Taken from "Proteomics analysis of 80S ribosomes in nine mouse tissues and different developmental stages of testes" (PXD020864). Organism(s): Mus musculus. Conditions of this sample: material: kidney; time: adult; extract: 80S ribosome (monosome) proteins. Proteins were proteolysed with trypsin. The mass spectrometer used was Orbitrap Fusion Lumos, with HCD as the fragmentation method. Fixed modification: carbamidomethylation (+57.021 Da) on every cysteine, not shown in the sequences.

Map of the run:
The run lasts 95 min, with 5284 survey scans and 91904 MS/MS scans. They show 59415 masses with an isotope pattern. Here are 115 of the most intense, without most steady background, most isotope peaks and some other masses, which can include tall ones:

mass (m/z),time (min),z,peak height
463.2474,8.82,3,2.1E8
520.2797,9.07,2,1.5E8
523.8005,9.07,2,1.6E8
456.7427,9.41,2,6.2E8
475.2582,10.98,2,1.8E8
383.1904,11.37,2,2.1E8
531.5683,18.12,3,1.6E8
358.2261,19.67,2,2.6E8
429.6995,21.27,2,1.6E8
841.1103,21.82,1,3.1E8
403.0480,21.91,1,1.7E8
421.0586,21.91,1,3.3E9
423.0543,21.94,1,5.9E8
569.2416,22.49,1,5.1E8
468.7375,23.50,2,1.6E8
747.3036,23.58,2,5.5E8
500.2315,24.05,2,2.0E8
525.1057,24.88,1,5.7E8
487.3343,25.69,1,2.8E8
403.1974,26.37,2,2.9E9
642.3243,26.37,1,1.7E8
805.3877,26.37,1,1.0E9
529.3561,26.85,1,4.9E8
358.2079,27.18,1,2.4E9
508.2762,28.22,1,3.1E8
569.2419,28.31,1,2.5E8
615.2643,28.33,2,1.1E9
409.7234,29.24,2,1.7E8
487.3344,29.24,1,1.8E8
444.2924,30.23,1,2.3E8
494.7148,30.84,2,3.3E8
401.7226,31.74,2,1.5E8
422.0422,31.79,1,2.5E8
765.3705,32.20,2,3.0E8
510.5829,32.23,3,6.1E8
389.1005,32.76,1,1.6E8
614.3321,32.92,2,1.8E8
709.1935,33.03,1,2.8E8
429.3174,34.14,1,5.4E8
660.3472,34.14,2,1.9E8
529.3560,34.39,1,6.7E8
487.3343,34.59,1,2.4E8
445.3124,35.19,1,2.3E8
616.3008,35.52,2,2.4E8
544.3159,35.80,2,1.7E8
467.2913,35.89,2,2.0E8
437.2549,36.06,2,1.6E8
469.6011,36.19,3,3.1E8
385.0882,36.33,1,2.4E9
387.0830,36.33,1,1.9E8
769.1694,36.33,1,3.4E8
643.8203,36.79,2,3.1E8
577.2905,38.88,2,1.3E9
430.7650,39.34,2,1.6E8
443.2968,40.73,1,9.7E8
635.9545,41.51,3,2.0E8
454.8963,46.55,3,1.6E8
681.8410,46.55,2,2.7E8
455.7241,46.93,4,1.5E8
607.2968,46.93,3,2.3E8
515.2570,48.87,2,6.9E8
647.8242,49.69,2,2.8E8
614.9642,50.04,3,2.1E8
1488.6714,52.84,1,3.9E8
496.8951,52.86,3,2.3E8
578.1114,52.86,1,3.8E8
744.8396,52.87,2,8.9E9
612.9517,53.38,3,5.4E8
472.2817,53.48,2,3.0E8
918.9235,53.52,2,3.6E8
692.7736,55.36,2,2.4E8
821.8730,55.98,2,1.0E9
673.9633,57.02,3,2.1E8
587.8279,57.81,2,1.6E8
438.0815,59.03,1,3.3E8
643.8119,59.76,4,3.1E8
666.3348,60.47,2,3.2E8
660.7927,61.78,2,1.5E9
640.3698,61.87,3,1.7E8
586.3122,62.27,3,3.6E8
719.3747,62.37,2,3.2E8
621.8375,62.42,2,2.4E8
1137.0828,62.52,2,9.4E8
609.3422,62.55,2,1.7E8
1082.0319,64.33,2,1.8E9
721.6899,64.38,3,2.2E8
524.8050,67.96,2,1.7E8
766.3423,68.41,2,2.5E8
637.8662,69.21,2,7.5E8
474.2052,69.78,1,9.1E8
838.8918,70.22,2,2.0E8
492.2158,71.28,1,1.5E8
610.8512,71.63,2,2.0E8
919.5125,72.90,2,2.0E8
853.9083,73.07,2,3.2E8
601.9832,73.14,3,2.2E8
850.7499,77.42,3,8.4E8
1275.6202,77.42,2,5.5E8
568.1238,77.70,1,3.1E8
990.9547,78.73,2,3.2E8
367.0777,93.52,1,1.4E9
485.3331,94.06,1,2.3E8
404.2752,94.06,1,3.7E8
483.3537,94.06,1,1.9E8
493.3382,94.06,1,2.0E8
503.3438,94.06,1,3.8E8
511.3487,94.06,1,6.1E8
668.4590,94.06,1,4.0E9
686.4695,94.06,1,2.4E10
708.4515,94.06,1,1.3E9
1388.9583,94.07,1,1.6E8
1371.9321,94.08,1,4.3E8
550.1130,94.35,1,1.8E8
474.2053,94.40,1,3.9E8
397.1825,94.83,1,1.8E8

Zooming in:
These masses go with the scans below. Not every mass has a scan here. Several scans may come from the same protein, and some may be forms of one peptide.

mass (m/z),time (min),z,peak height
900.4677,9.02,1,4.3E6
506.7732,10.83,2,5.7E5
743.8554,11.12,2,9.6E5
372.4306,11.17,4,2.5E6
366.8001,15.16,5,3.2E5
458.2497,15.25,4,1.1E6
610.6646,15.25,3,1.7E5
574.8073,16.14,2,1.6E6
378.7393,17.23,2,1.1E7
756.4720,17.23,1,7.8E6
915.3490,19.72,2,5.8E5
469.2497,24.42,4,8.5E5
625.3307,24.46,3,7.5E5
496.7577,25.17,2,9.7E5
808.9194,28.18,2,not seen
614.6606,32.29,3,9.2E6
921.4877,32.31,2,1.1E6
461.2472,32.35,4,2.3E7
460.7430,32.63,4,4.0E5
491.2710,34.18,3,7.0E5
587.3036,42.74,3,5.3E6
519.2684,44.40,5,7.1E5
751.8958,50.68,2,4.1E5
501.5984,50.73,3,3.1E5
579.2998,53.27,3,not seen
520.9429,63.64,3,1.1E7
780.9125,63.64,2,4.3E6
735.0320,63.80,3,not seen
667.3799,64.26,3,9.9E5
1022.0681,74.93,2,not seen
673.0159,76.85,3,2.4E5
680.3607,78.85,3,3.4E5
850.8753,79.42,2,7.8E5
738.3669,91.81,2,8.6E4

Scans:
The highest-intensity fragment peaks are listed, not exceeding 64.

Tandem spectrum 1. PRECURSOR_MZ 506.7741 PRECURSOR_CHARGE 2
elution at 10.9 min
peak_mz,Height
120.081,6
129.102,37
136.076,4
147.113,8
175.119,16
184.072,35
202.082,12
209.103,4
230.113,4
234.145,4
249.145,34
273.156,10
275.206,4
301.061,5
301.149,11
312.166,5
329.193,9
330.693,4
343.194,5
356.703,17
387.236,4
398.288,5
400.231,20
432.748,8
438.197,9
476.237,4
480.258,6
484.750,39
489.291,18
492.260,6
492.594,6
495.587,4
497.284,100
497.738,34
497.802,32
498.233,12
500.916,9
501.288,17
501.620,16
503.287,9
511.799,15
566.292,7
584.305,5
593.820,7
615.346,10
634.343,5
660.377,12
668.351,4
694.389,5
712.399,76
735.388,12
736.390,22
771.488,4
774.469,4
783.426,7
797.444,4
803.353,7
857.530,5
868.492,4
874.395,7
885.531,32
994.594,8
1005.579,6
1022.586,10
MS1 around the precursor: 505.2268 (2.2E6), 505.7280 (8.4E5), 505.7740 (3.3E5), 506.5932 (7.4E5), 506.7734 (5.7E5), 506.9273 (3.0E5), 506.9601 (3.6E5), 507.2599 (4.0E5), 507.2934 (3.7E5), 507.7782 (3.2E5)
Marked peaks: 129.102 (y1-H2O) | 147.113 (y1) | 184.072 (b2-H2O) | 202.082 (b2) | 273.156 (a3) | 275.206 (y2) | 301.149 (b3) | 356.703 (y7²⁺) | 432.748 (y9-H2O²⁺) | 438.197 (PPGAD internal) | 566.292 (PPGADK internal) | 615.346 (y6) | 694.389 (y7-H2O) | 712.399 (y7)
Match: [Carbamyl]-SAVPPGADKK
Confidence: moderate

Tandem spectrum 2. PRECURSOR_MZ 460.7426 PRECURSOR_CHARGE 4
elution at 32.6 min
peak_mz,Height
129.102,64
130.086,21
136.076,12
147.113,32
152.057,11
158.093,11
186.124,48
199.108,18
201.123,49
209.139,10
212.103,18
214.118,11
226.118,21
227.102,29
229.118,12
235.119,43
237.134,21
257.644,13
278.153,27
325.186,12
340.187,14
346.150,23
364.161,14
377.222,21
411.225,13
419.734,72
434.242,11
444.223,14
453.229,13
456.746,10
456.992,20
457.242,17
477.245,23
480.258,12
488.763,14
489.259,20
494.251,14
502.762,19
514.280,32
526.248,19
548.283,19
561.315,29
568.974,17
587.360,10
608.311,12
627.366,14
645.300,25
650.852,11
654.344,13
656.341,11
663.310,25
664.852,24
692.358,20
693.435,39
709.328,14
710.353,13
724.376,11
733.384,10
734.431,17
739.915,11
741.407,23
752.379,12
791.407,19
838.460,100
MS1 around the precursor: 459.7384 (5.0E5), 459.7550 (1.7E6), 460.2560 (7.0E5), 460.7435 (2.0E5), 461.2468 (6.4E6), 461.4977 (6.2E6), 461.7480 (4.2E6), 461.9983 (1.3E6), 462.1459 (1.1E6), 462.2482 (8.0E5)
Marked peaks: -
Match: no confident match

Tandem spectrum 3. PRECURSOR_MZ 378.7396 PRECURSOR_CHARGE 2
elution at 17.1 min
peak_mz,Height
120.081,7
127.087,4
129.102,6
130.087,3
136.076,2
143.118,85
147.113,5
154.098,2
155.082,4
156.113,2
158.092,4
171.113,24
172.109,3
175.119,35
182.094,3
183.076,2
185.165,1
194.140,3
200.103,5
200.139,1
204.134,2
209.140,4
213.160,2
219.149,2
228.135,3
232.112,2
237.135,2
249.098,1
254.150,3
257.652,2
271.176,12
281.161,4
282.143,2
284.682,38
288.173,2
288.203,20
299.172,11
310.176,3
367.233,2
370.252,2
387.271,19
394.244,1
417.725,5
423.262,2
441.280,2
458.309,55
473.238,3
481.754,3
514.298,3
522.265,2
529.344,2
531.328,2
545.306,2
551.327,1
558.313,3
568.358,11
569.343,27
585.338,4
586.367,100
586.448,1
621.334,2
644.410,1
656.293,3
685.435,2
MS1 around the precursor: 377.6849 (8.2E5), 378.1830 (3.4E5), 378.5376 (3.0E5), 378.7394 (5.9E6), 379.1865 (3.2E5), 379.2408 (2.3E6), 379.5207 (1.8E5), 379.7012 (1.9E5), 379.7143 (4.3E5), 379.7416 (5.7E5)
Marked peaks: 143.118 (a2) | 158.092 (y1-NH3) | 171.113 (b2) | 172.109 (QA-CO internal) | 175.119 (y1) | 185.165 (VL-CO internal) | 200.103 (QA internal) | 200.139 (VQ-CO internal) | 213.160 (VL internal) | 228.135 (VQ internal) | 271.176 (a3) | 281.161 (b3-H2O) | 282.143 (b3-NH3) | 288.203 (y2) | 299.172 (b3) | 387.271 (y3) | 441.280 (y4-NH3) | 458.309 (y4) | 569.343 (y5-NH3) | 586.367 (y5) | 685.435 (y6)
Match: AVQAVLR
Confidence: strong

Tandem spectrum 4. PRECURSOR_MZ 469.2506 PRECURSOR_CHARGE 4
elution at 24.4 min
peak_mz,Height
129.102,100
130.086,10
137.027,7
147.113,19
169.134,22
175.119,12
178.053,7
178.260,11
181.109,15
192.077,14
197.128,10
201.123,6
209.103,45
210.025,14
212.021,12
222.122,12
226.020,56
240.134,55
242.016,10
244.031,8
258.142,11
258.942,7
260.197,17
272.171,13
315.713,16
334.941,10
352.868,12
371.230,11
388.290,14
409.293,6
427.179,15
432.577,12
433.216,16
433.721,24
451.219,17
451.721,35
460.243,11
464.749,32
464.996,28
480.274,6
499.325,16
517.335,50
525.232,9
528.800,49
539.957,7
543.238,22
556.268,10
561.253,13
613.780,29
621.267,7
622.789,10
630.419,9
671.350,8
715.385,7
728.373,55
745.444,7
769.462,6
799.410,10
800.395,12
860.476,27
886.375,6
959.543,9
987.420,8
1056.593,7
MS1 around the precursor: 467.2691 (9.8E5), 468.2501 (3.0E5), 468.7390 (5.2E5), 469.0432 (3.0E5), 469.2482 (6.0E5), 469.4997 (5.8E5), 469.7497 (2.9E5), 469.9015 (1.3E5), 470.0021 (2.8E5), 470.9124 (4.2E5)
Marked peaks: 129.102 (y1-H2O) | 130.086 (y1-NH3) | 147.113 (y1) | 169.134 (PV-CO internal) | 197.128 (PV internal) | 240.134 (b2-H2O) | 258.142 (b2) | 260.197 (y2) | 315.713 (y5²⁺) | 352.868 (y9³⁺) | 371.230 (IEK internal) | 388.290 (y3) | 464.749 (precursor-H2O⁴⁺) | 464.996 (precursor-NH3⁴⁺) | 480.274 (y8²⁺) | 499.325 (y4-H2O) | 517.335 (y4) | 528.800 (y9²⁺) | 543.238 (b5-H2O) | 556.268 (b10-H2O²⁺) | 561.253 (b5) | 613.780 (b11-H2O²⁺) | 622.789 (b11²⁺) | 630.419 (y5) | 745.444 (y6) | 860.476 (y7) | 959.543 (y8) | 1056.593 (y9)
Match: EKTSDEKPVDDIEKIK
Confidence: very strong

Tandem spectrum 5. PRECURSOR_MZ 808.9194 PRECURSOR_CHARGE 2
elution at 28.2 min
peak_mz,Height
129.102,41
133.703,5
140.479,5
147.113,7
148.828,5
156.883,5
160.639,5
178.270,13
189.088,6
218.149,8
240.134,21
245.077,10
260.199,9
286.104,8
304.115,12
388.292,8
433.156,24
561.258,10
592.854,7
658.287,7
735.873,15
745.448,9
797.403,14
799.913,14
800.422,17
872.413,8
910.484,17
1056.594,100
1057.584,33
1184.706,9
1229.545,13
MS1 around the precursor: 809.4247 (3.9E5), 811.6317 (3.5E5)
Relative to scan 4, this peptide measures about 257.15 Da lighter. Recurring here: scan 4's y1, y2, y3, y6 and y9.
Marked peaks: 129.102 (y1-H2O) | 147.113 (y1) | 189.088 (b2) | 245.077 (DE internal) | 260.199 (y2) | 286.104 (b3-H2O) | 304.115 (b3) | 388.292 (y3) | 433.156 (b4) | 561.258 (b5) | 592.854 (y10²⁺) | 735.873 (b13²⁺) | 745.448 (y6) | 799.913 (precursor-H2O²⁺) | 800.422 (precursor-NH3²⁺) | 872.413 (b8) | 1056.594 (y9) | 1184.706 (y10) | 1229.545 (b11)
Match: TSDEKPVDDIEKIK
Confidence: very strong

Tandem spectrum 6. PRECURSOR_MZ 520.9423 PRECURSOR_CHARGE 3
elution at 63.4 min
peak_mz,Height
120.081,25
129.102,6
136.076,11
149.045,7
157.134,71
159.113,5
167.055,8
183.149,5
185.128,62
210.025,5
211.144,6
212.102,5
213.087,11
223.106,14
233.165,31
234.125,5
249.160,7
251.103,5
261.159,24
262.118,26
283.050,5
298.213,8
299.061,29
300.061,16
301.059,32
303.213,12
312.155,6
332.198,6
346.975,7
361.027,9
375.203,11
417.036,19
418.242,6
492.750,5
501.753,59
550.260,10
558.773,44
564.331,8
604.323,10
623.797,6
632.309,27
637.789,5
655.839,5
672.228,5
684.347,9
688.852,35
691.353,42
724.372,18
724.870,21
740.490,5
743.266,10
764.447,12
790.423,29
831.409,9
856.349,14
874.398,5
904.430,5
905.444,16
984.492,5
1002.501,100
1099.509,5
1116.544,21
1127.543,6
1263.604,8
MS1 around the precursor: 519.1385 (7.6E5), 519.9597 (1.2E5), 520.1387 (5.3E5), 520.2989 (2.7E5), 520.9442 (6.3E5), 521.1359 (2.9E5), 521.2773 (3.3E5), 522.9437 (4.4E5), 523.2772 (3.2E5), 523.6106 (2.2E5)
Marked peaks: 120.081 (immonium F) | 129.102 (y1-H2O) | 157.134 (a2) | 185.128 (b2) | 212.102 (NP internal) | 213.087 (PD internal) | 233.165 (LF-CO internal) | 234.125 (FN-CO internal) | 261.159 (LF internal) | 262.118 (FN internal) | 298.213 (b3) | 303.213 (y2) | 312.155 (PDV internal) | 332.198 (ALF internal) | 375.203 (LFN internal) | 418.242 (y3) | 492.750 (y8-H2O²⁺) | 501.753 (y8²⁺) | 550.260 (y9-NH3²⁺) | 558.773 (y9²⁺) | 604.323 (y4) | 623.797 (y10-NH3²⁺) | 632.309 (y10²⁺) | 688.852 (y11²⁺) | 691.353 (y5) | 724.372 (y12²⁺) | 724.870 (y12²⁺+i) | 790.423 (y6) | 905.444 (y7) | 984.492 (y8-H2O) | 1002.501 (y8) | 1099.509 (y9-NH3) | 1116.544 (y9) | 1263.604 (y10)
Match: LALFNPDVSWDRK
Confidence: very strong

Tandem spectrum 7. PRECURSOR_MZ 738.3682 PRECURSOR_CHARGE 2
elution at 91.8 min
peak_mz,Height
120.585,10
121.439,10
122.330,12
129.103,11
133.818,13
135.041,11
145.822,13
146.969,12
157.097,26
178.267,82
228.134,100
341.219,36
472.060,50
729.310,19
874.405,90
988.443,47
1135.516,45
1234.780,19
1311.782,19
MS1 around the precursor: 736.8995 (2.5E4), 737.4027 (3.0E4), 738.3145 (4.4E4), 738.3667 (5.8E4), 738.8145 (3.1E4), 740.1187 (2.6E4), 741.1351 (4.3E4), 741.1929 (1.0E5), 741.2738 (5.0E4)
Marked peaks: 129.103 (a1) | 157.097 (b1) | 228.134 (b2) | 341.219 (b3) | 874.405 (y7) | 988.443 (y8) | 1135.516 (y9)
Match: [Carbamyl]-LALFNPDVSWDR
Confidence: weak

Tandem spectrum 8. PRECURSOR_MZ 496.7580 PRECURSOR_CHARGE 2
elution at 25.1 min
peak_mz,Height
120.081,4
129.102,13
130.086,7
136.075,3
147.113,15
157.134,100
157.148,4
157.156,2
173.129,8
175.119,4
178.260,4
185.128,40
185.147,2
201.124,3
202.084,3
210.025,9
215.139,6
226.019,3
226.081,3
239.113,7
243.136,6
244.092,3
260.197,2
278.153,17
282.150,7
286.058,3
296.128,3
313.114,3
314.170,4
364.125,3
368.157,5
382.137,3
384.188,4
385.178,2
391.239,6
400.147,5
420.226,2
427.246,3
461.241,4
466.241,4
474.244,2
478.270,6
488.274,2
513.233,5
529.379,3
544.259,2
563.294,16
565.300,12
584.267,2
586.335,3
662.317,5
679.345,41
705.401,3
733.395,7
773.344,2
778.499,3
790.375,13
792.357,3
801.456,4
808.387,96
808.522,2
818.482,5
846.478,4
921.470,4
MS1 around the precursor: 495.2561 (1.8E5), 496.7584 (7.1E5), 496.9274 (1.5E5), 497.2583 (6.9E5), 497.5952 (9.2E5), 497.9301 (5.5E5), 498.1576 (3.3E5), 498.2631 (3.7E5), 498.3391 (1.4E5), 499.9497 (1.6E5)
Marked peaks: 129.102 (y1-H2O) | 130.086 (y1-NH3) | 147.113 (y1) | 157.134 (a2) | 173.129 (SI-CO internal) | 185.128 (b2) | 201.124 (SI internal) | 202.084 (NS internal) | 215.139 (LE-CO internal) | 226.081 (EN-H2O internal) | 243.136 (LE internal) | 244.092 (EN internal) | 278.153 (y2) | 314.170 (b3) | 391.239 (y3) | 461.241 (y8²⁺) | 478.270 (y4) | 565.300 (y5) | 584.267 (b6-H2O) | 662.317 (y6-NH3) | 679.345 (y6) | 790.375 (y7-H2O) | 808.387 (y7) | 921.470 (y8)
Match: ALENSSIMK
Confidence: very strong

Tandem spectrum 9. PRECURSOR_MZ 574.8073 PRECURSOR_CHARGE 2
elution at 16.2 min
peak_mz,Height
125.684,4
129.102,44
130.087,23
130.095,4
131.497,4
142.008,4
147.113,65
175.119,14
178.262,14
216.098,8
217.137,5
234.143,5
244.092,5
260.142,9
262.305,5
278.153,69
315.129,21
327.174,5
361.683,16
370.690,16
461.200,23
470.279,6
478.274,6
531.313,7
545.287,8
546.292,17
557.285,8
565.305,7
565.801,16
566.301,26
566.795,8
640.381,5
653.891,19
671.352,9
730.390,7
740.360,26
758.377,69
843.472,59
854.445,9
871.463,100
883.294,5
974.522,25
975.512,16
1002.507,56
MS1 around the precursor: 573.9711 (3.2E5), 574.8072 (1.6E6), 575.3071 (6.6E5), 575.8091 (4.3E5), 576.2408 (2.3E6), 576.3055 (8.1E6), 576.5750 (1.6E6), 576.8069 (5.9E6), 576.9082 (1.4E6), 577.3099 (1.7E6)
Compared with scan 8, this peptide measures about 156.10 Da heavier. Shared peaks include that scan's y1, y2, y4 and y5. Moved by the same mass: that scan's b3 to 470.279 (b4 here).
Marked peaks: 129.102 (y1-H2O) | 130.087 (y1-NH3) | 147.113 (y1) | 216.098 (EN-CO internal) | 244.092 (EN internal) | 260.142 (y2-H2O) | 278.153 (y2) | 327.174 (b6-H2O²⁺) | 370.690 (b7-H2O²⁺) | 470.279 (b4) | 478.274 (y4) | 565.305 (y5) | 565.801 (precursor-H2O²⁺) | 566.301 (precursor-NH3²⁺) | 671.352 (b6) | 730.390 (a7) | 740.360 (b7-H2O) | 758.377 (b7) | 843.472 (a8) | 854.445 (b8-NH3) | 871.463 (b8) | 1002.507 (b9)
Match: RALENSSIMK
Confidence: very strong

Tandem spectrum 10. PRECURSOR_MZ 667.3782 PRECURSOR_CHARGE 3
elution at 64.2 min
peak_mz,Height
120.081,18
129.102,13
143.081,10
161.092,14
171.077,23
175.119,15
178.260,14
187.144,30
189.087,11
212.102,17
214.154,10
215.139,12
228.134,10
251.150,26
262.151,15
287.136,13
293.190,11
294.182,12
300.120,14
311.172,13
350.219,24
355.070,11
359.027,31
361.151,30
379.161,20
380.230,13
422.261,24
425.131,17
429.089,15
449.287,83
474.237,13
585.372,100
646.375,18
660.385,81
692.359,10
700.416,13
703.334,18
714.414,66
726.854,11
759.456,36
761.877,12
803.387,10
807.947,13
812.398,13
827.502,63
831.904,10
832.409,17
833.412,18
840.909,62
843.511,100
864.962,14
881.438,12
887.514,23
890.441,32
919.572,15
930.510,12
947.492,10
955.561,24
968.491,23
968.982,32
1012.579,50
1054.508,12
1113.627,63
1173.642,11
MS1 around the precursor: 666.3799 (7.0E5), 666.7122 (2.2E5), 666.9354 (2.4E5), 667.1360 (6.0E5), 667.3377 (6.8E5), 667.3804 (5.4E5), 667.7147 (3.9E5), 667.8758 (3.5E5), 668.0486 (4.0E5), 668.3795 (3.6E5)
Marked peaks: 175.119 (y1) | 212.102 (PN internal) | 228.134 (VQ internal) | 251.150 (b2) | 262.151 (y2) | 287.136 (QTG internal) | 293.190 (y5²⁺) | 311.172 (VPN internal) | 350.219 (b3) | 380.230 (b7²⁺) | 449.287 (b4) | 585.372 (y5) | 660.385 (b6) | 714.414 (y6) | 759.456 (b7) | 827.502 (y7) | 887.514 (b8) | 955.561 (y8) | 1012.579 (y9) | 1113.627 (y10) | 1173.642 (b11)
Match: HLVVPNVQTGQLEPLLSR
Confidence: very strong

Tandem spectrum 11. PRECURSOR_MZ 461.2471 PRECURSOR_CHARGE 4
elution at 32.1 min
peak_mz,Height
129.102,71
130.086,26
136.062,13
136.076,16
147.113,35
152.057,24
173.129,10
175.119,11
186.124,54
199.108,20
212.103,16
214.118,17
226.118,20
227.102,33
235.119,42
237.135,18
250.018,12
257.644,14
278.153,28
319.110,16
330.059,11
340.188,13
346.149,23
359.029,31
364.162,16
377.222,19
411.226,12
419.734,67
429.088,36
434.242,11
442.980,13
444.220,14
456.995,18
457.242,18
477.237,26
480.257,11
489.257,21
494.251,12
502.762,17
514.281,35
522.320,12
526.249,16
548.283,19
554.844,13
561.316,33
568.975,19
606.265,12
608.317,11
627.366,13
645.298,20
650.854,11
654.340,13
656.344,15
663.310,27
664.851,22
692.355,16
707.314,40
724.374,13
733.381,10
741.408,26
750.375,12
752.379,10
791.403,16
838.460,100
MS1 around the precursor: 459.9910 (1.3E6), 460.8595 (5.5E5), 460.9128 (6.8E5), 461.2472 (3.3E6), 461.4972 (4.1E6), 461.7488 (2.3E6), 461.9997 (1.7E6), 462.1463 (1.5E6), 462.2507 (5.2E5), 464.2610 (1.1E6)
Marked peaks: 129.102 (y1-H2O) | 130.086 (y1-NH3) | 147.113 (y1) | 186.124 (NV-CO internal) | 199.108 (PE-CO internal) | 212.103 (PN internal) | 214.118 (NV internal) | 227.102 (PE internal) | 235.119 (b2) | 237.135 (HV internal) | 257.644 (y4²⁺) | 278.153 (y2) | 340.188 (PEL internal) | 346.149 (b3-H2O) | 364.162 (b3) | 377.222 (y3) | 411.226 (PELA internal) | 419.734 (y7²⁺) | 444.220 (b8-H2O²⁺) | 456.995 (precursor-NH3⁴⁺) | 457.242 (DKNV internal) | 489.257 (b13³⁺) | 494.251 (b9-NH3²⁺) | 502.762 (b9²⁺) | 514.281 (y4) | 526.249 (PELAD internal) | 548.283 (b5) | 561.316 (PNLHV internal) | 568.975 (y15³⁺) | 627.366 (y5) | 645.298 (b6-H2O) | 656.344 (b12-NH3²⁺) | 663.310 (b6) | 664.851 (b12²⁺) | 692.355 (PNLHVM internal) | 724.374 (y6-NH3) | 733.381 (b13²⁺) | 741.408 (y6) | 791.403 (b7) | 838.460 (y7)
Match: HPELADKNVPNLHVMK
Confidence: very strong

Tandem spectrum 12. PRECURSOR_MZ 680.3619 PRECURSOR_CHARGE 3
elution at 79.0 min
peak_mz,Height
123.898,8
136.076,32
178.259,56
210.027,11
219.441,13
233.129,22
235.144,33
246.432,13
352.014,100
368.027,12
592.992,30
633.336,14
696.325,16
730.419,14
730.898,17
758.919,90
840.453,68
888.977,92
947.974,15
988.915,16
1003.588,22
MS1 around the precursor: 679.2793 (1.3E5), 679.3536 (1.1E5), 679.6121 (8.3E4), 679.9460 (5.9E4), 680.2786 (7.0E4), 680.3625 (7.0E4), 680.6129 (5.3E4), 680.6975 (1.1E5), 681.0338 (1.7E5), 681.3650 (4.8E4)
Marked peaks: 136.076 (immonium Y) | 235.144 (a2) | 592.992 (y15³⁺) | 730.419 (y12²⁺) | 758.919 (y13²⁺) | 840.453 (y14²⁺) | 888.977 (y15²⁺) | 1003.588 (y8)
Match: YVPYGPVMEVLPYLSRR
Confidence: strong

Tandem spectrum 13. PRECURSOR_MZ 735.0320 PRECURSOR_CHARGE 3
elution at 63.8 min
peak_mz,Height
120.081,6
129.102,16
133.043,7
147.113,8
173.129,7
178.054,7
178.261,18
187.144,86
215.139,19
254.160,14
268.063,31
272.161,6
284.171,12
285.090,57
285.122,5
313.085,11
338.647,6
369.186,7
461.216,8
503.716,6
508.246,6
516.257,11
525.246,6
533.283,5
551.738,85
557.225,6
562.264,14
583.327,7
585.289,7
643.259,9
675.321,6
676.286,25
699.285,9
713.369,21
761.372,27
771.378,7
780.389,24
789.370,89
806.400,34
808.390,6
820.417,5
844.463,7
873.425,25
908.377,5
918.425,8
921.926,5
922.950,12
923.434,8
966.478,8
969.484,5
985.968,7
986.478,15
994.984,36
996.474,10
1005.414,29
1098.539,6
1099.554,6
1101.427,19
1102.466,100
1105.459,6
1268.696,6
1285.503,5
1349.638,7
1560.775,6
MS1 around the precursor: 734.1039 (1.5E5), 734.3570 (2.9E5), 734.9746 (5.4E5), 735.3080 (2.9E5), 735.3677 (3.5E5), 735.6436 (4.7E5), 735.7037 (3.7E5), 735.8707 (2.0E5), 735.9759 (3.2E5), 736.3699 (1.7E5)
Marked peaks: 129.102 (y1-H2O) | 147.113 (y1) | 187.144 (a2) | 215.139 (b2) | 272.161 (b3) | 284.171 (y2) | 583.327 (y4) | 675.321 (y10²⁺) | 771.378 (y12-H2O²⁺) | 780.389 (y12²⁺) | 873.425 (y14²⁺) | 922.950 (y15²⁺) | 966.478 (y16²⁺) | 969.484 (y7) | 985.968 (y17-H2O²⁺) | 986.478 (y17-NH3²⁺) | 994.984 (y17²⁺) | 1098.539 (y8) | 1349.638 (y10)
Match: TLGSVGEPINHEAWEWLHK
Confidence: very strong

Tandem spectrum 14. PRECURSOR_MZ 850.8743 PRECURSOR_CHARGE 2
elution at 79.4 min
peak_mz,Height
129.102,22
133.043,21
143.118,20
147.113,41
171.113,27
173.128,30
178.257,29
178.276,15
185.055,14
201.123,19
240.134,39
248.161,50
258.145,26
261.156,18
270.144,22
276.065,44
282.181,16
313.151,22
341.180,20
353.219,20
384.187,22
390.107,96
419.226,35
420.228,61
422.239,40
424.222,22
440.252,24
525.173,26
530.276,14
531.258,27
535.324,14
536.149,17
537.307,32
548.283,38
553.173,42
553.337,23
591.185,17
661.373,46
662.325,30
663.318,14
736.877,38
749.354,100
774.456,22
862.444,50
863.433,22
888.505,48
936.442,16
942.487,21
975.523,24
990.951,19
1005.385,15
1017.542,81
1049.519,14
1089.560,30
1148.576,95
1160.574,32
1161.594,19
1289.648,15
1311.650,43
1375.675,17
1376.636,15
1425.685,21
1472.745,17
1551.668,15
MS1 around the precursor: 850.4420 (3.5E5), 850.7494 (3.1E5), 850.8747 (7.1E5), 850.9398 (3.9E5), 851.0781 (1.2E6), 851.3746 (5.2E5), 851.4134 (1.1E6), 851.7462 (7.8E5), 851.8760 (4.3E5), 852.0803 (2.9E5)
Marked peaks: 129.102 (y1-H2O) | 133.043 (a1) | 147.113 (y1) | 276.065 (b2) | 390.107 (b3) | 420.228 (y3) | 525.173 (a4) | 530.276 (y4-H2O) | 531.258 (y4-NH3) | 536.149 (b4-NH3) | 548.283 (y4) | 553.173 (b4) | 661.373 (y5) | 774.456 (y6) | 888.505 (y7) | 1017.542 (y8) | 1148.576 (y9) | 1311.650 (y10) | 1425.685 (y11)
Match: CDNYMENLLQCIK
Confidence: very strong
Probable co-eluting peptide: GGLPSQAFEYILYNK/2 at m/z 850.44, with 261.156 (y2) | 424.222 (y3) | 537.307 (y4) | 1089.560 (y8) | 1472.745 (y12)

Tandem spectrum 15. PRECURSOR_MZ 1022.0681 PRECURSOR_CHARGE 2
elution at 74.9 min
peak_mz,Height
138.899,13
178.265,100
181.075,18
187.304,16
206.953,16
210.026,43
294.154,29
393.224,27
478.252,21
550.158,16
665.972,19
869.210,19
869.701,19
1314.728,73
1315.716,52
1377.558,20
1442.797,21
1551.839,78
Marked peaks: 181.075 (b1) | 294.154 (b2) | 393.224 (b3) | 1551.839 (y14)
Match: [Carbamyl]-HLVVPNVQTGQLEPLLSR
Confidence: very weak

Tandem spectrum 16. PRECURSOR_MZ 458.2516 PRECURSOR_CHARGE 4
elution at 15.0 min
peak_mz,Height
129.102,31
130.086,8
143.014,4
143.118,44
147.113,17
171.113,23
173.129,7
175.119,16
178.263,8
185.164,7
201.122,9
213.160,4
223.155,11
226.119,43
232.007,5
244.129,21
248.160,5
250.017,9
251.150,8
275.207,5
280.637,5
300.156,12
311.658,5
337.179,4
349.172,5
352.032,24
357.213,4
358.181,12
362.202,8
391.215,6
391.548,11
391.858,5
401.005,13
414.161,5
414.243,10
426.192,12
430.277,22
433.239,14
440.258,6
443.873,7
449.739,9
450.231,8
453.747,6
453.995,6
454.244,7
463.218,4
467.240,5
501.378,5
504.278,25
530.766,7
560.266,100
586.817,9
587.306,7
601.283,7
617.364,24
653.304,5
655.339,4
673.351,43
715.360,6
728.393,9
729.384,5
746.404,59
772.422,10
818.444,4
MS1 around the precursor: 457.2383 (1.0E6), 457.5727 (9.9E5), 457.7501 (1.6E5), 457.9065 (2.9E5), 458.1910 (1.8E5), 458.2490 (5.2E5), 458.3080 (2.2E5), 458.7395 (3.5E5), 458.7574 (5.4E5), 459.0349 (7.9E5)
Marked peaks: 129.102 (y1-H2O) | 130.086 (y1-NH3) | 147.113 (y1) | 223.155 (a2) | 251.150 (b2) | 275.207 (y2) | 311.658 (b5²⁺) | 443.873 (b11³⁺) | 453.747 (precursor-H2O⁴⁺) | 453.995 (precursor-NH3⁴⁺) | 454.244 (precursor-NH3⁴⁺+i) | 467.240 (b4-H2O) | 501.378 (y4) | 601.283 (b10²⁺)
Match: HISFHQEQGHQLLKK
Confidence: strong
Probable co-eluting peptide: GSVLPNSDK/2 at m/z 458.74, with 244.129 (b3) | 349.172 (y3) | 357.213 (b4) | 560.266 (y5) | 655.339 (b7) | 673.351 (y6) | 772.422 (y7)

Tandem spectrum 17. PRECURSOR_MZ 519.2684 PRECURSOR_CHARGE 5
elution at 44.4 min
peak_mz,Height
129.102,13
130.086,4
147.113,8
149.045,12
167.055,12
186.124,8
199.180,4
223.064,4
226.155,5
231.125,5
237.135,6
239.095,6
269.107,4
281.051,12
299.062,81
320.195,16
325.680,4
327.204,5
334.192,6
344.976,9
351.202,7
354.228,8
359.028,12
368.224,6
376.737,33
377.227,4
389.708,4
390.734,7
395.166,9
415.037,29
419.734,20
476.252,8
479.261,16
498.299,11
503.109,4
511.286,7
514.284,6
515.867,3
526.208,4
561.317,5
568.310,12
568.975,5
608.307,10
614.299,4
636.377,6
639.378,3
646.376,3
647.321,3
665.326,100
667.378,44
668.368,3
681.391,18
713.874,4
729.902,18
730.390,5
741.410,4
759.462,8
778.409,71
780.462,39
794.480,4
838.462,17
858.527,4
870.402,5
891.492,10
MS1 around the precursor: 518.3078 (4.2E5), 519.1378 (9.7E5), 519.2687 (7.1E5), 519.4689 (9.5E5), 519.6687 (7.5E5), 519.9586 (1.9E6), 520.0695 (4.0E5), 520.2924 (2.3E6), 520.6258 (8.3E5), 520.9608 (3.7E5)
Marked peaks: -
Match: unknown

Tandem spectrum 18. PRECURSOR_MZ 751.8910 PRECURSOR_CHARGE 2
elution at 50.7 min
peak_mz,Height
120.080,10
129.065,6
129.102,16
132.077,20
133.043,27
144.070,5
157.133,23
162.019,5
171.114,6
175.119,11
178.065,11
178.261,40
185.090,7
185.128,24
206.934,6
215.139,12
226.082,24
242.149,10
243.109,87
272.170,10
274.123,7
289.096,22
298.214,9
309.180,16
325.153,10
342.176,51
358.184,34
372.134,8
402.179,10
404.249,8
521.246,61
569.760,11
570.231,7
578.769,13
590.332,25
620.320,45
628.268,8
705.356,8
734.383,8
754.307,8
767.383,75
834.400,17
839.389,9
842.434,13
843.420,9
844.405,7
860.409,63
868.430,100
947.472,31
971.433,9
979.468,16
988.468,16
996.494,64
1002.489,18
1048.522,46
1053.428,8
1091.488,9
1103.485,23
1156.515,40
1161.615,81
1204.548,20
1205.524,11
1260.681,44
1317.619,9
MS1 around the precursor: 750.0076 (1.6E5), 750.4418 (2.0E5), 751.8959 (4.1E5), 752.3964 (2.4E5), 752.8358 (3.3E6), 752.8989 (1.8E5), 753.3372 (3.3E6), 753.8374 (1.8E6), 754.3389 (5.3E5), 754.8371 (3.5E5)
Marked peaks: 129.102 (y1-H2O) | 226.082 (b2-NH3) | 243.109 (b2) | 325.153 (b3-NH3) | 342.176 (b3) | 404.249 (y3) | 590.332 (y4) | 705.356 (y5) | 834.400 (y6) | 947.472 (y7) | 1048.522 (y8) | 1161.615 (y9) | 1260.681 (y10)
Match: NQVLTLEDWKEK
Confidence: strong
Probable co-eluting peptide: AILTDQPMVCTPR/2 at m/z 751.38, with 175.119 (y1) | 185.128 (b2) | 272.170 (y2) | 298.214 (b3) | 860.409 (y7) | 988.468 (y8) | 1204.548 (y10) | 1317.619 (y11)

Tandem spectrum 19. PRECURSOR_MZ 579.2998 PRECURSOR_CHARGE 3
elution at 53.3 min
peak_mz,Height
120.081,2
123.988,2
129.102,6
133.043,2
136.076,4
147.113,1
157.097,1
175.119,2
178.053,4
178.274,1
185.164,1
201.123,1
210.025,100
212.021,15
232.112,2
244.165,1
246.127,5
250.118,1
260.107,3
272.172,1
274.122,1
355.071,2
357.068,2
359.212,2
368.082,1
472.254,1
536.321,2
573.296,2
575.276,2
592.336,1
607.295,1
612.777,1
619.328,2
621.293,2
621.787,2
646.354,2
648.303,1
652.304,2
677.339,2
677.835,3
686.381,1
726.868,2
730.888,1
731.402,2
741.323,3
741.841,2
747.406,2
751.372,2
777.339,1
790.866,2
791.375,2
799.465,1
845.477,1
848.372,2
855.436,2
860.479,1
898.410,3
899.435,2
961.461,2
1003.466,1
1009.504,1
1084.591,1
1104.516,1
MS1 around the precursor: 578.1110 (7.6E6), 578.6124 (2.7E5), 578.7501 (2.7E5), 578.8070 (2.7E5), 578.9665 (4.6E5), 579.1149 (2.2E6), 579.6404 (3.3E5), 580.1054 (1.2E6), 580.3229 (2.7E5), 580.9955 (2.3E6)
Marked peaks: 129.102 (y1-H2O) | 133.043 (a1) | 136.076 (immonium Y) | 147.113 (y1) | 246.127 (a2) | 274.122 (b2) | 472.254 (y4) | 592.336 (y10²⁺) | 730.888 (y12²⁺) | 1084.591 (y9)
Match: CLNYVLEELKHSTK via the M+2 peak
Confidence: moderate

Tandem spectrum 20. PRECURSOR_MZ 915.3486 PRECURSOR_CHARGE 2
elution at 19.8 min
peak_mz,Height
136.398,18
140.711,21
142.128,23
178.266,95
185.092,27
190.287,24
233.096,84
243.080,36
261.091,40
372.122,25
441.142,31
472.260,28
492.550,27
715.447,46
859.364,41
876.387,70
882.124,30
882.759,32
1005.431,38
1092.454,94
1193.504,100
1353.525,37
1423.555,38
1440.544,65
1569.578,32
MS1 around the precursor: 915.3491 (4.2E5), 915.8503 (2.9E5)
Marked peaks: 233.096 (a2) | 243.080 (b2-H2O) | 261.091 (b2) | 372.122 (b3-H2O) | 859.364 (y9-NH3) | 876.387 (y9) | 1005.431 (y10) | 1092.454 (y11) | 1193.504 (y12) | 1353.525 (y13) | 1423.555 (y14-NH3) | 1440.544 (y14) | 1569.578 (b14)
Match: EMESCTSEAERDGSGAN
Confidence: very strong

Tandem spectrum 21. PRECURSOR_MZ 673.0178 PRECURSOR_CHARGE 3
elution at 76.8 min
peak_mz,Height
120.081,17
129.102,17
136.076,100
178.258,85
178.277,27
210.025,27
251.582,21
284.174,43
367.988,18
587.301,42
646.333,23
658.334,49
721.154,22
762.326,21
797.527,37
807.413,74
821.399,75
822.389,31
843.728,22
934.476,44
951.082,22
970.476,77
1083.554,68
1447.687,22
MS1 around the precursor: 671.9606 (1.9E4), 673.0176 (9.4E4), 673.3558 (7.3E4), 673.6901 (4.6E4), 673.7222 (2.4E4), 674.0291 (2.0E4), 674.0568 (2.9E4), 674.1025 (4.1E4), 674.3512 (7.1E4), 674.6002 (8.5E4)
Marked peaks: 129.102 (y1-H2O) | 136.076 (immonium Y) | 284.174 (y2) | 587.301 (y5) | 658.334 (y6) | 807.413 (b8) | 821.399 (y7) | 934.476 (y8) | 970.476 (b9) | 1083.554 (b10)
Match: [Carbamyl]-GLVHTQAGYLLYAAMTHK
Confidence: very weak

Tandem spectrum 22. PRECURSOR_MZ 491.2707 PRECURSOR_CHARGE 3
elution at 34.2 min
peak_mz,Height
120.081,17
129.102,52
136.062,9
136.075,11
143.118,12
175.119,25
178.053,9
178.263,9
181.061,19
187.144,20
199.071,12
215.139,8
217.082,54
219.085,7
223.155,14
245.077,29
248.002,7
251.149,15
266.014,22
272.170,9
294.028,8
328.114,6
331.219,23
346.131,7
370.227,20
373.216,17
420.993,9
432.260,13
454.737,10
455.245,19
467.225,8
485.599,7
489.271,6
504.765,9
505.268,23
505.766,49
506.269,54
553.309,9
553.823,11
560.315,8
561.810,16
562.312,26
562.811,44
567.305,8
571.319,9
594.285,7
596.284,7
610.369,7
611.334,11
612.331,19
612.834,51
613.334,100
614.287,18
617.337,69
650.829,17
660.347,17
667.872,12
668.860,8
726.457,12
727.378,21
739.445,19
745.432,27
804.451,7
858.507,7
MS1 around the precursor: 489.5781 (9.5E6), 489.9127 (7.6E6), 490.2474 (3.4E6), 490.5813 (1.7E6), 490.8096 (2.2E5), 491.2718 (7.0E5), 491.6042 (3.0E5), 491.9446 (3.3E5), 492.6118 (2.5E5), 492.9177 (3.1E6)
Marked peaks: 120.081 (immonium F) | 175.119 (y1) | 223.155 (a2) | 251.149 (b2) | 373.216 (y7²⁺) | 432.260 (y4) | 467.225 (b4) | 485.599 (precursor-NH3³⁺) | 553.823 (y10²⁺) | 560.315 (y5) | 596.284 (b5-H2O) | 611.334 (y11²⁺) | 614.287 (b5) | 617.337 (y6) | 667.872 (y12²⁺) | 727.378 (b6) | 745.432 (y7) | 858.507 (y8)
Match: HLDTFLKGQSGLR
Confidence: very strong

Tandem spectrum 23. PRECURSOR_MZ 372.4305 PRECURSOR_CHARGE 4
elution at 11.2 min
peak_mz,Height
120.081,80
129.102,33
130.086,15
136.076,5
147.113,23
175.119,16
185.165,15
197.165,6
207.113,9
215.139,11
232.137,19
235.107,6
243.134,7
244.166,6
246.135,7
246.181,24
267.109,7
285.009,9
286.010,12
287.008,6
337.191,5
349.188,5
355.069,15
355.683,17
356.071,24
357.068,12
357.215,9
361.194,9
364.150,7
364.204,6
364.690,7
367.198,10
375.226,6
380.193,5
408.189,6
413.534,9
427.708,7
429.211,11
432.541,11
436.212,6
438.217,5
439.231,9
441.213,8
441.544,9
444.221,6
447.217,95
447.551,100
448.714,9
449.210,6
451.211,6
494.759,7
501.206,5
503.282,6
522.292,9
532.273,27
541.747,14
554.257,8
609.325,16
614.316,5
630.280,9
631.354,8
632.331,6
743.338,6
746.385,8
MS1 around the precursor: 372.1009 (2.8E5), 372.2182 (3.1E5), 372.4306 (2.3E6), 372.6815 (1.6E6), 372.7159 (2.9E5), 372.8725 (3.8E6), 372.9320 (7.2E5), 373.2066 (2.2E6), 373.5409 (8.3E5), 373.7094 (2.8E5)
Marked peaks: 120.081 (immonium F) | 136.076 (immonium Y) | 175.119 (y1) | 355.683 (y5²⁺) | 413.534 (y10³⁺) | 439.231 (y3) | 444.221 (TRGE internal) | 447.217 (y11³⁺) | 447.551 (y11³⁺+i) | 448.714 (y7²⁺) | 541.747 (y9²⁺) | 554.257 (y4)
Match: FTRGEADRDTYR
Confidence: very strong
Probable co-eluting peptide: KIEHSFEVK/3 at m/z 372.87, with 147.113 (y1) | 246.181 (y2) | 375.226 (y3) | 522.292 (y4) | 609.325 (y5) | 746.385 (y6)

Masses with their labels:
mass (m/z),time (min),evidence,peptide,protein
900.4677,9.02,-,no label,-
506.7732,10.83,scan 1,[Carbamyl]-SAVPPGADKK (uncertain),"Rps10, if the peptide is right"
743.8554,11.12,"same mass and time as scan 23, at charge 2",FTRGEADRDTYR,Rps10
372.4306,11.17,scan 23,FTRGEADRDTYR,Rps10
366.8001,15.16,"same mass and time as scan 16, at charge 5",HISFHQEQGHQLLKK,Tpmt
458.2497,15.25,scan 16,HISFHQEQGHQLLKK,Tpmt
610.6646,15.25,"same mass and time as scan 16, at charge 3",HISFHQEQGHQLLKK,Tpmt
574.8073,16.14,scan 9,RALENSSIMK,Prodh
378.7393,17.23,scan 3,AVQAVLR,-
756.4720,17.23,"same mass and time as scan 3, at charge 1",AVQAVLR,-
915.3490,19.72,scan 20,EMESCTSEAERDGSGAN,Prodh
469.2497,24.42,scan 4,EKTSDEKPVDDIEKIK,Mrpl1
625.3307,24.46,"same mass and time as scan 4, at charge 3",EKTSDEKPVDDIEKIK,Mrpl1
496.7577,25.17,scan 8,ALENSSIMK,Prodh
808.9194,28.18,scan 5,TSDEKPVDDIEKIK,Mrpl1
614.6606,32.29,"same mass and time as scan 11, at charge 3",HPELADKNVPNLHVMK,Rps10
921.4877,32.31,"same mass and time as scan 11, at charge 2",HPELADKNVPNLHVMK,Rps10
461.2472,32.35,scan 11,HPELADKNVPNLHVMK,Rps10
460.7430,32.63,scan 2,no label,-
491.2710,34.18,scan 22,HLDTFLKGQSGLR,Tpmt
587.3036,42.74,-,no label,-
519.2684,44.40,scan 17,no label,-
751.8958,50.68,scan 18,NQVLTLEDWKEK,Tpmt
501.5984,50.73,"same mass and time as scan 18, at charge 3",NQVLTLEDWKEK,Tpmt
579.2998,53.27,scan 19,CLNYVLEELKHSTK via the M+2 peak (uncertain),"Prodh, if the peptide is right"
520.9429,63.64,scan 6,LALFNPDVSWDRK,Ndufa4
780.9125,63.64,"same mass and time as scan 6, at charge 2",LALFNPDVSWDRK,Ndufa4
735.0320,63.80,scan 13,TLGSVGEPINHEAWEWLHK,Acss1
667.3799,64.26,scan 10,HLVVPNVQTGQLEPLLSR,Prodh
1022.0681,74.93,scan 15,[Carbamyl]-HLVVPNVQTGQLEPLLSR (only a guess),"Prodh, if the peptide is right"
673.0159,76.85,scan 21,[Carbamyl]-GLVHTQAGYLLYAAMTHK (only a guess),"Acss1, if the peptide is right"
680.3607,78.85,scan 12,YVPYGPVMEVLPYLSRR,Prodh
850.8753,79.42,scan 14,CDNYMENLLQCIK,Prodh
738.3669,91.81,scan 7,[Carbamyl]-LALFNPDVSWDR (only a guess),"Ndufa4, if the peptide is right"

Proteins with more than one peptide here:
- Scans 4 and 5: 2 peptides of Large ribosomal subunit protein uL1m (Mrpl1, Q99N96). These scans cover residues 63-78 of its 336 residues.
- Scans 8, 9, 10, 12, 14 and 20: 6 peptides of Proline dehydrogenase 1, mitochondrial (Prodh, Q9WU79). These scans cover residues 158-174, 207-219, 329-346 and 547-572 of its 599 residues. Scans 15 and 19 may belong here too.
- Scans 11 and 23: 2 peptides of Small ribosomal subunit protein eS10 (Rps10, P63325). These scans cover residues 32-47 and 117-128 of its 165 residues. Scan 1 may belong here too.
- Scans 16, 18 and 22: 3 peptides of Thiopurine S-methyltransferase (Tpmt, O55060). These scans cover residues 16-27 and 32-59 of its 240 residues.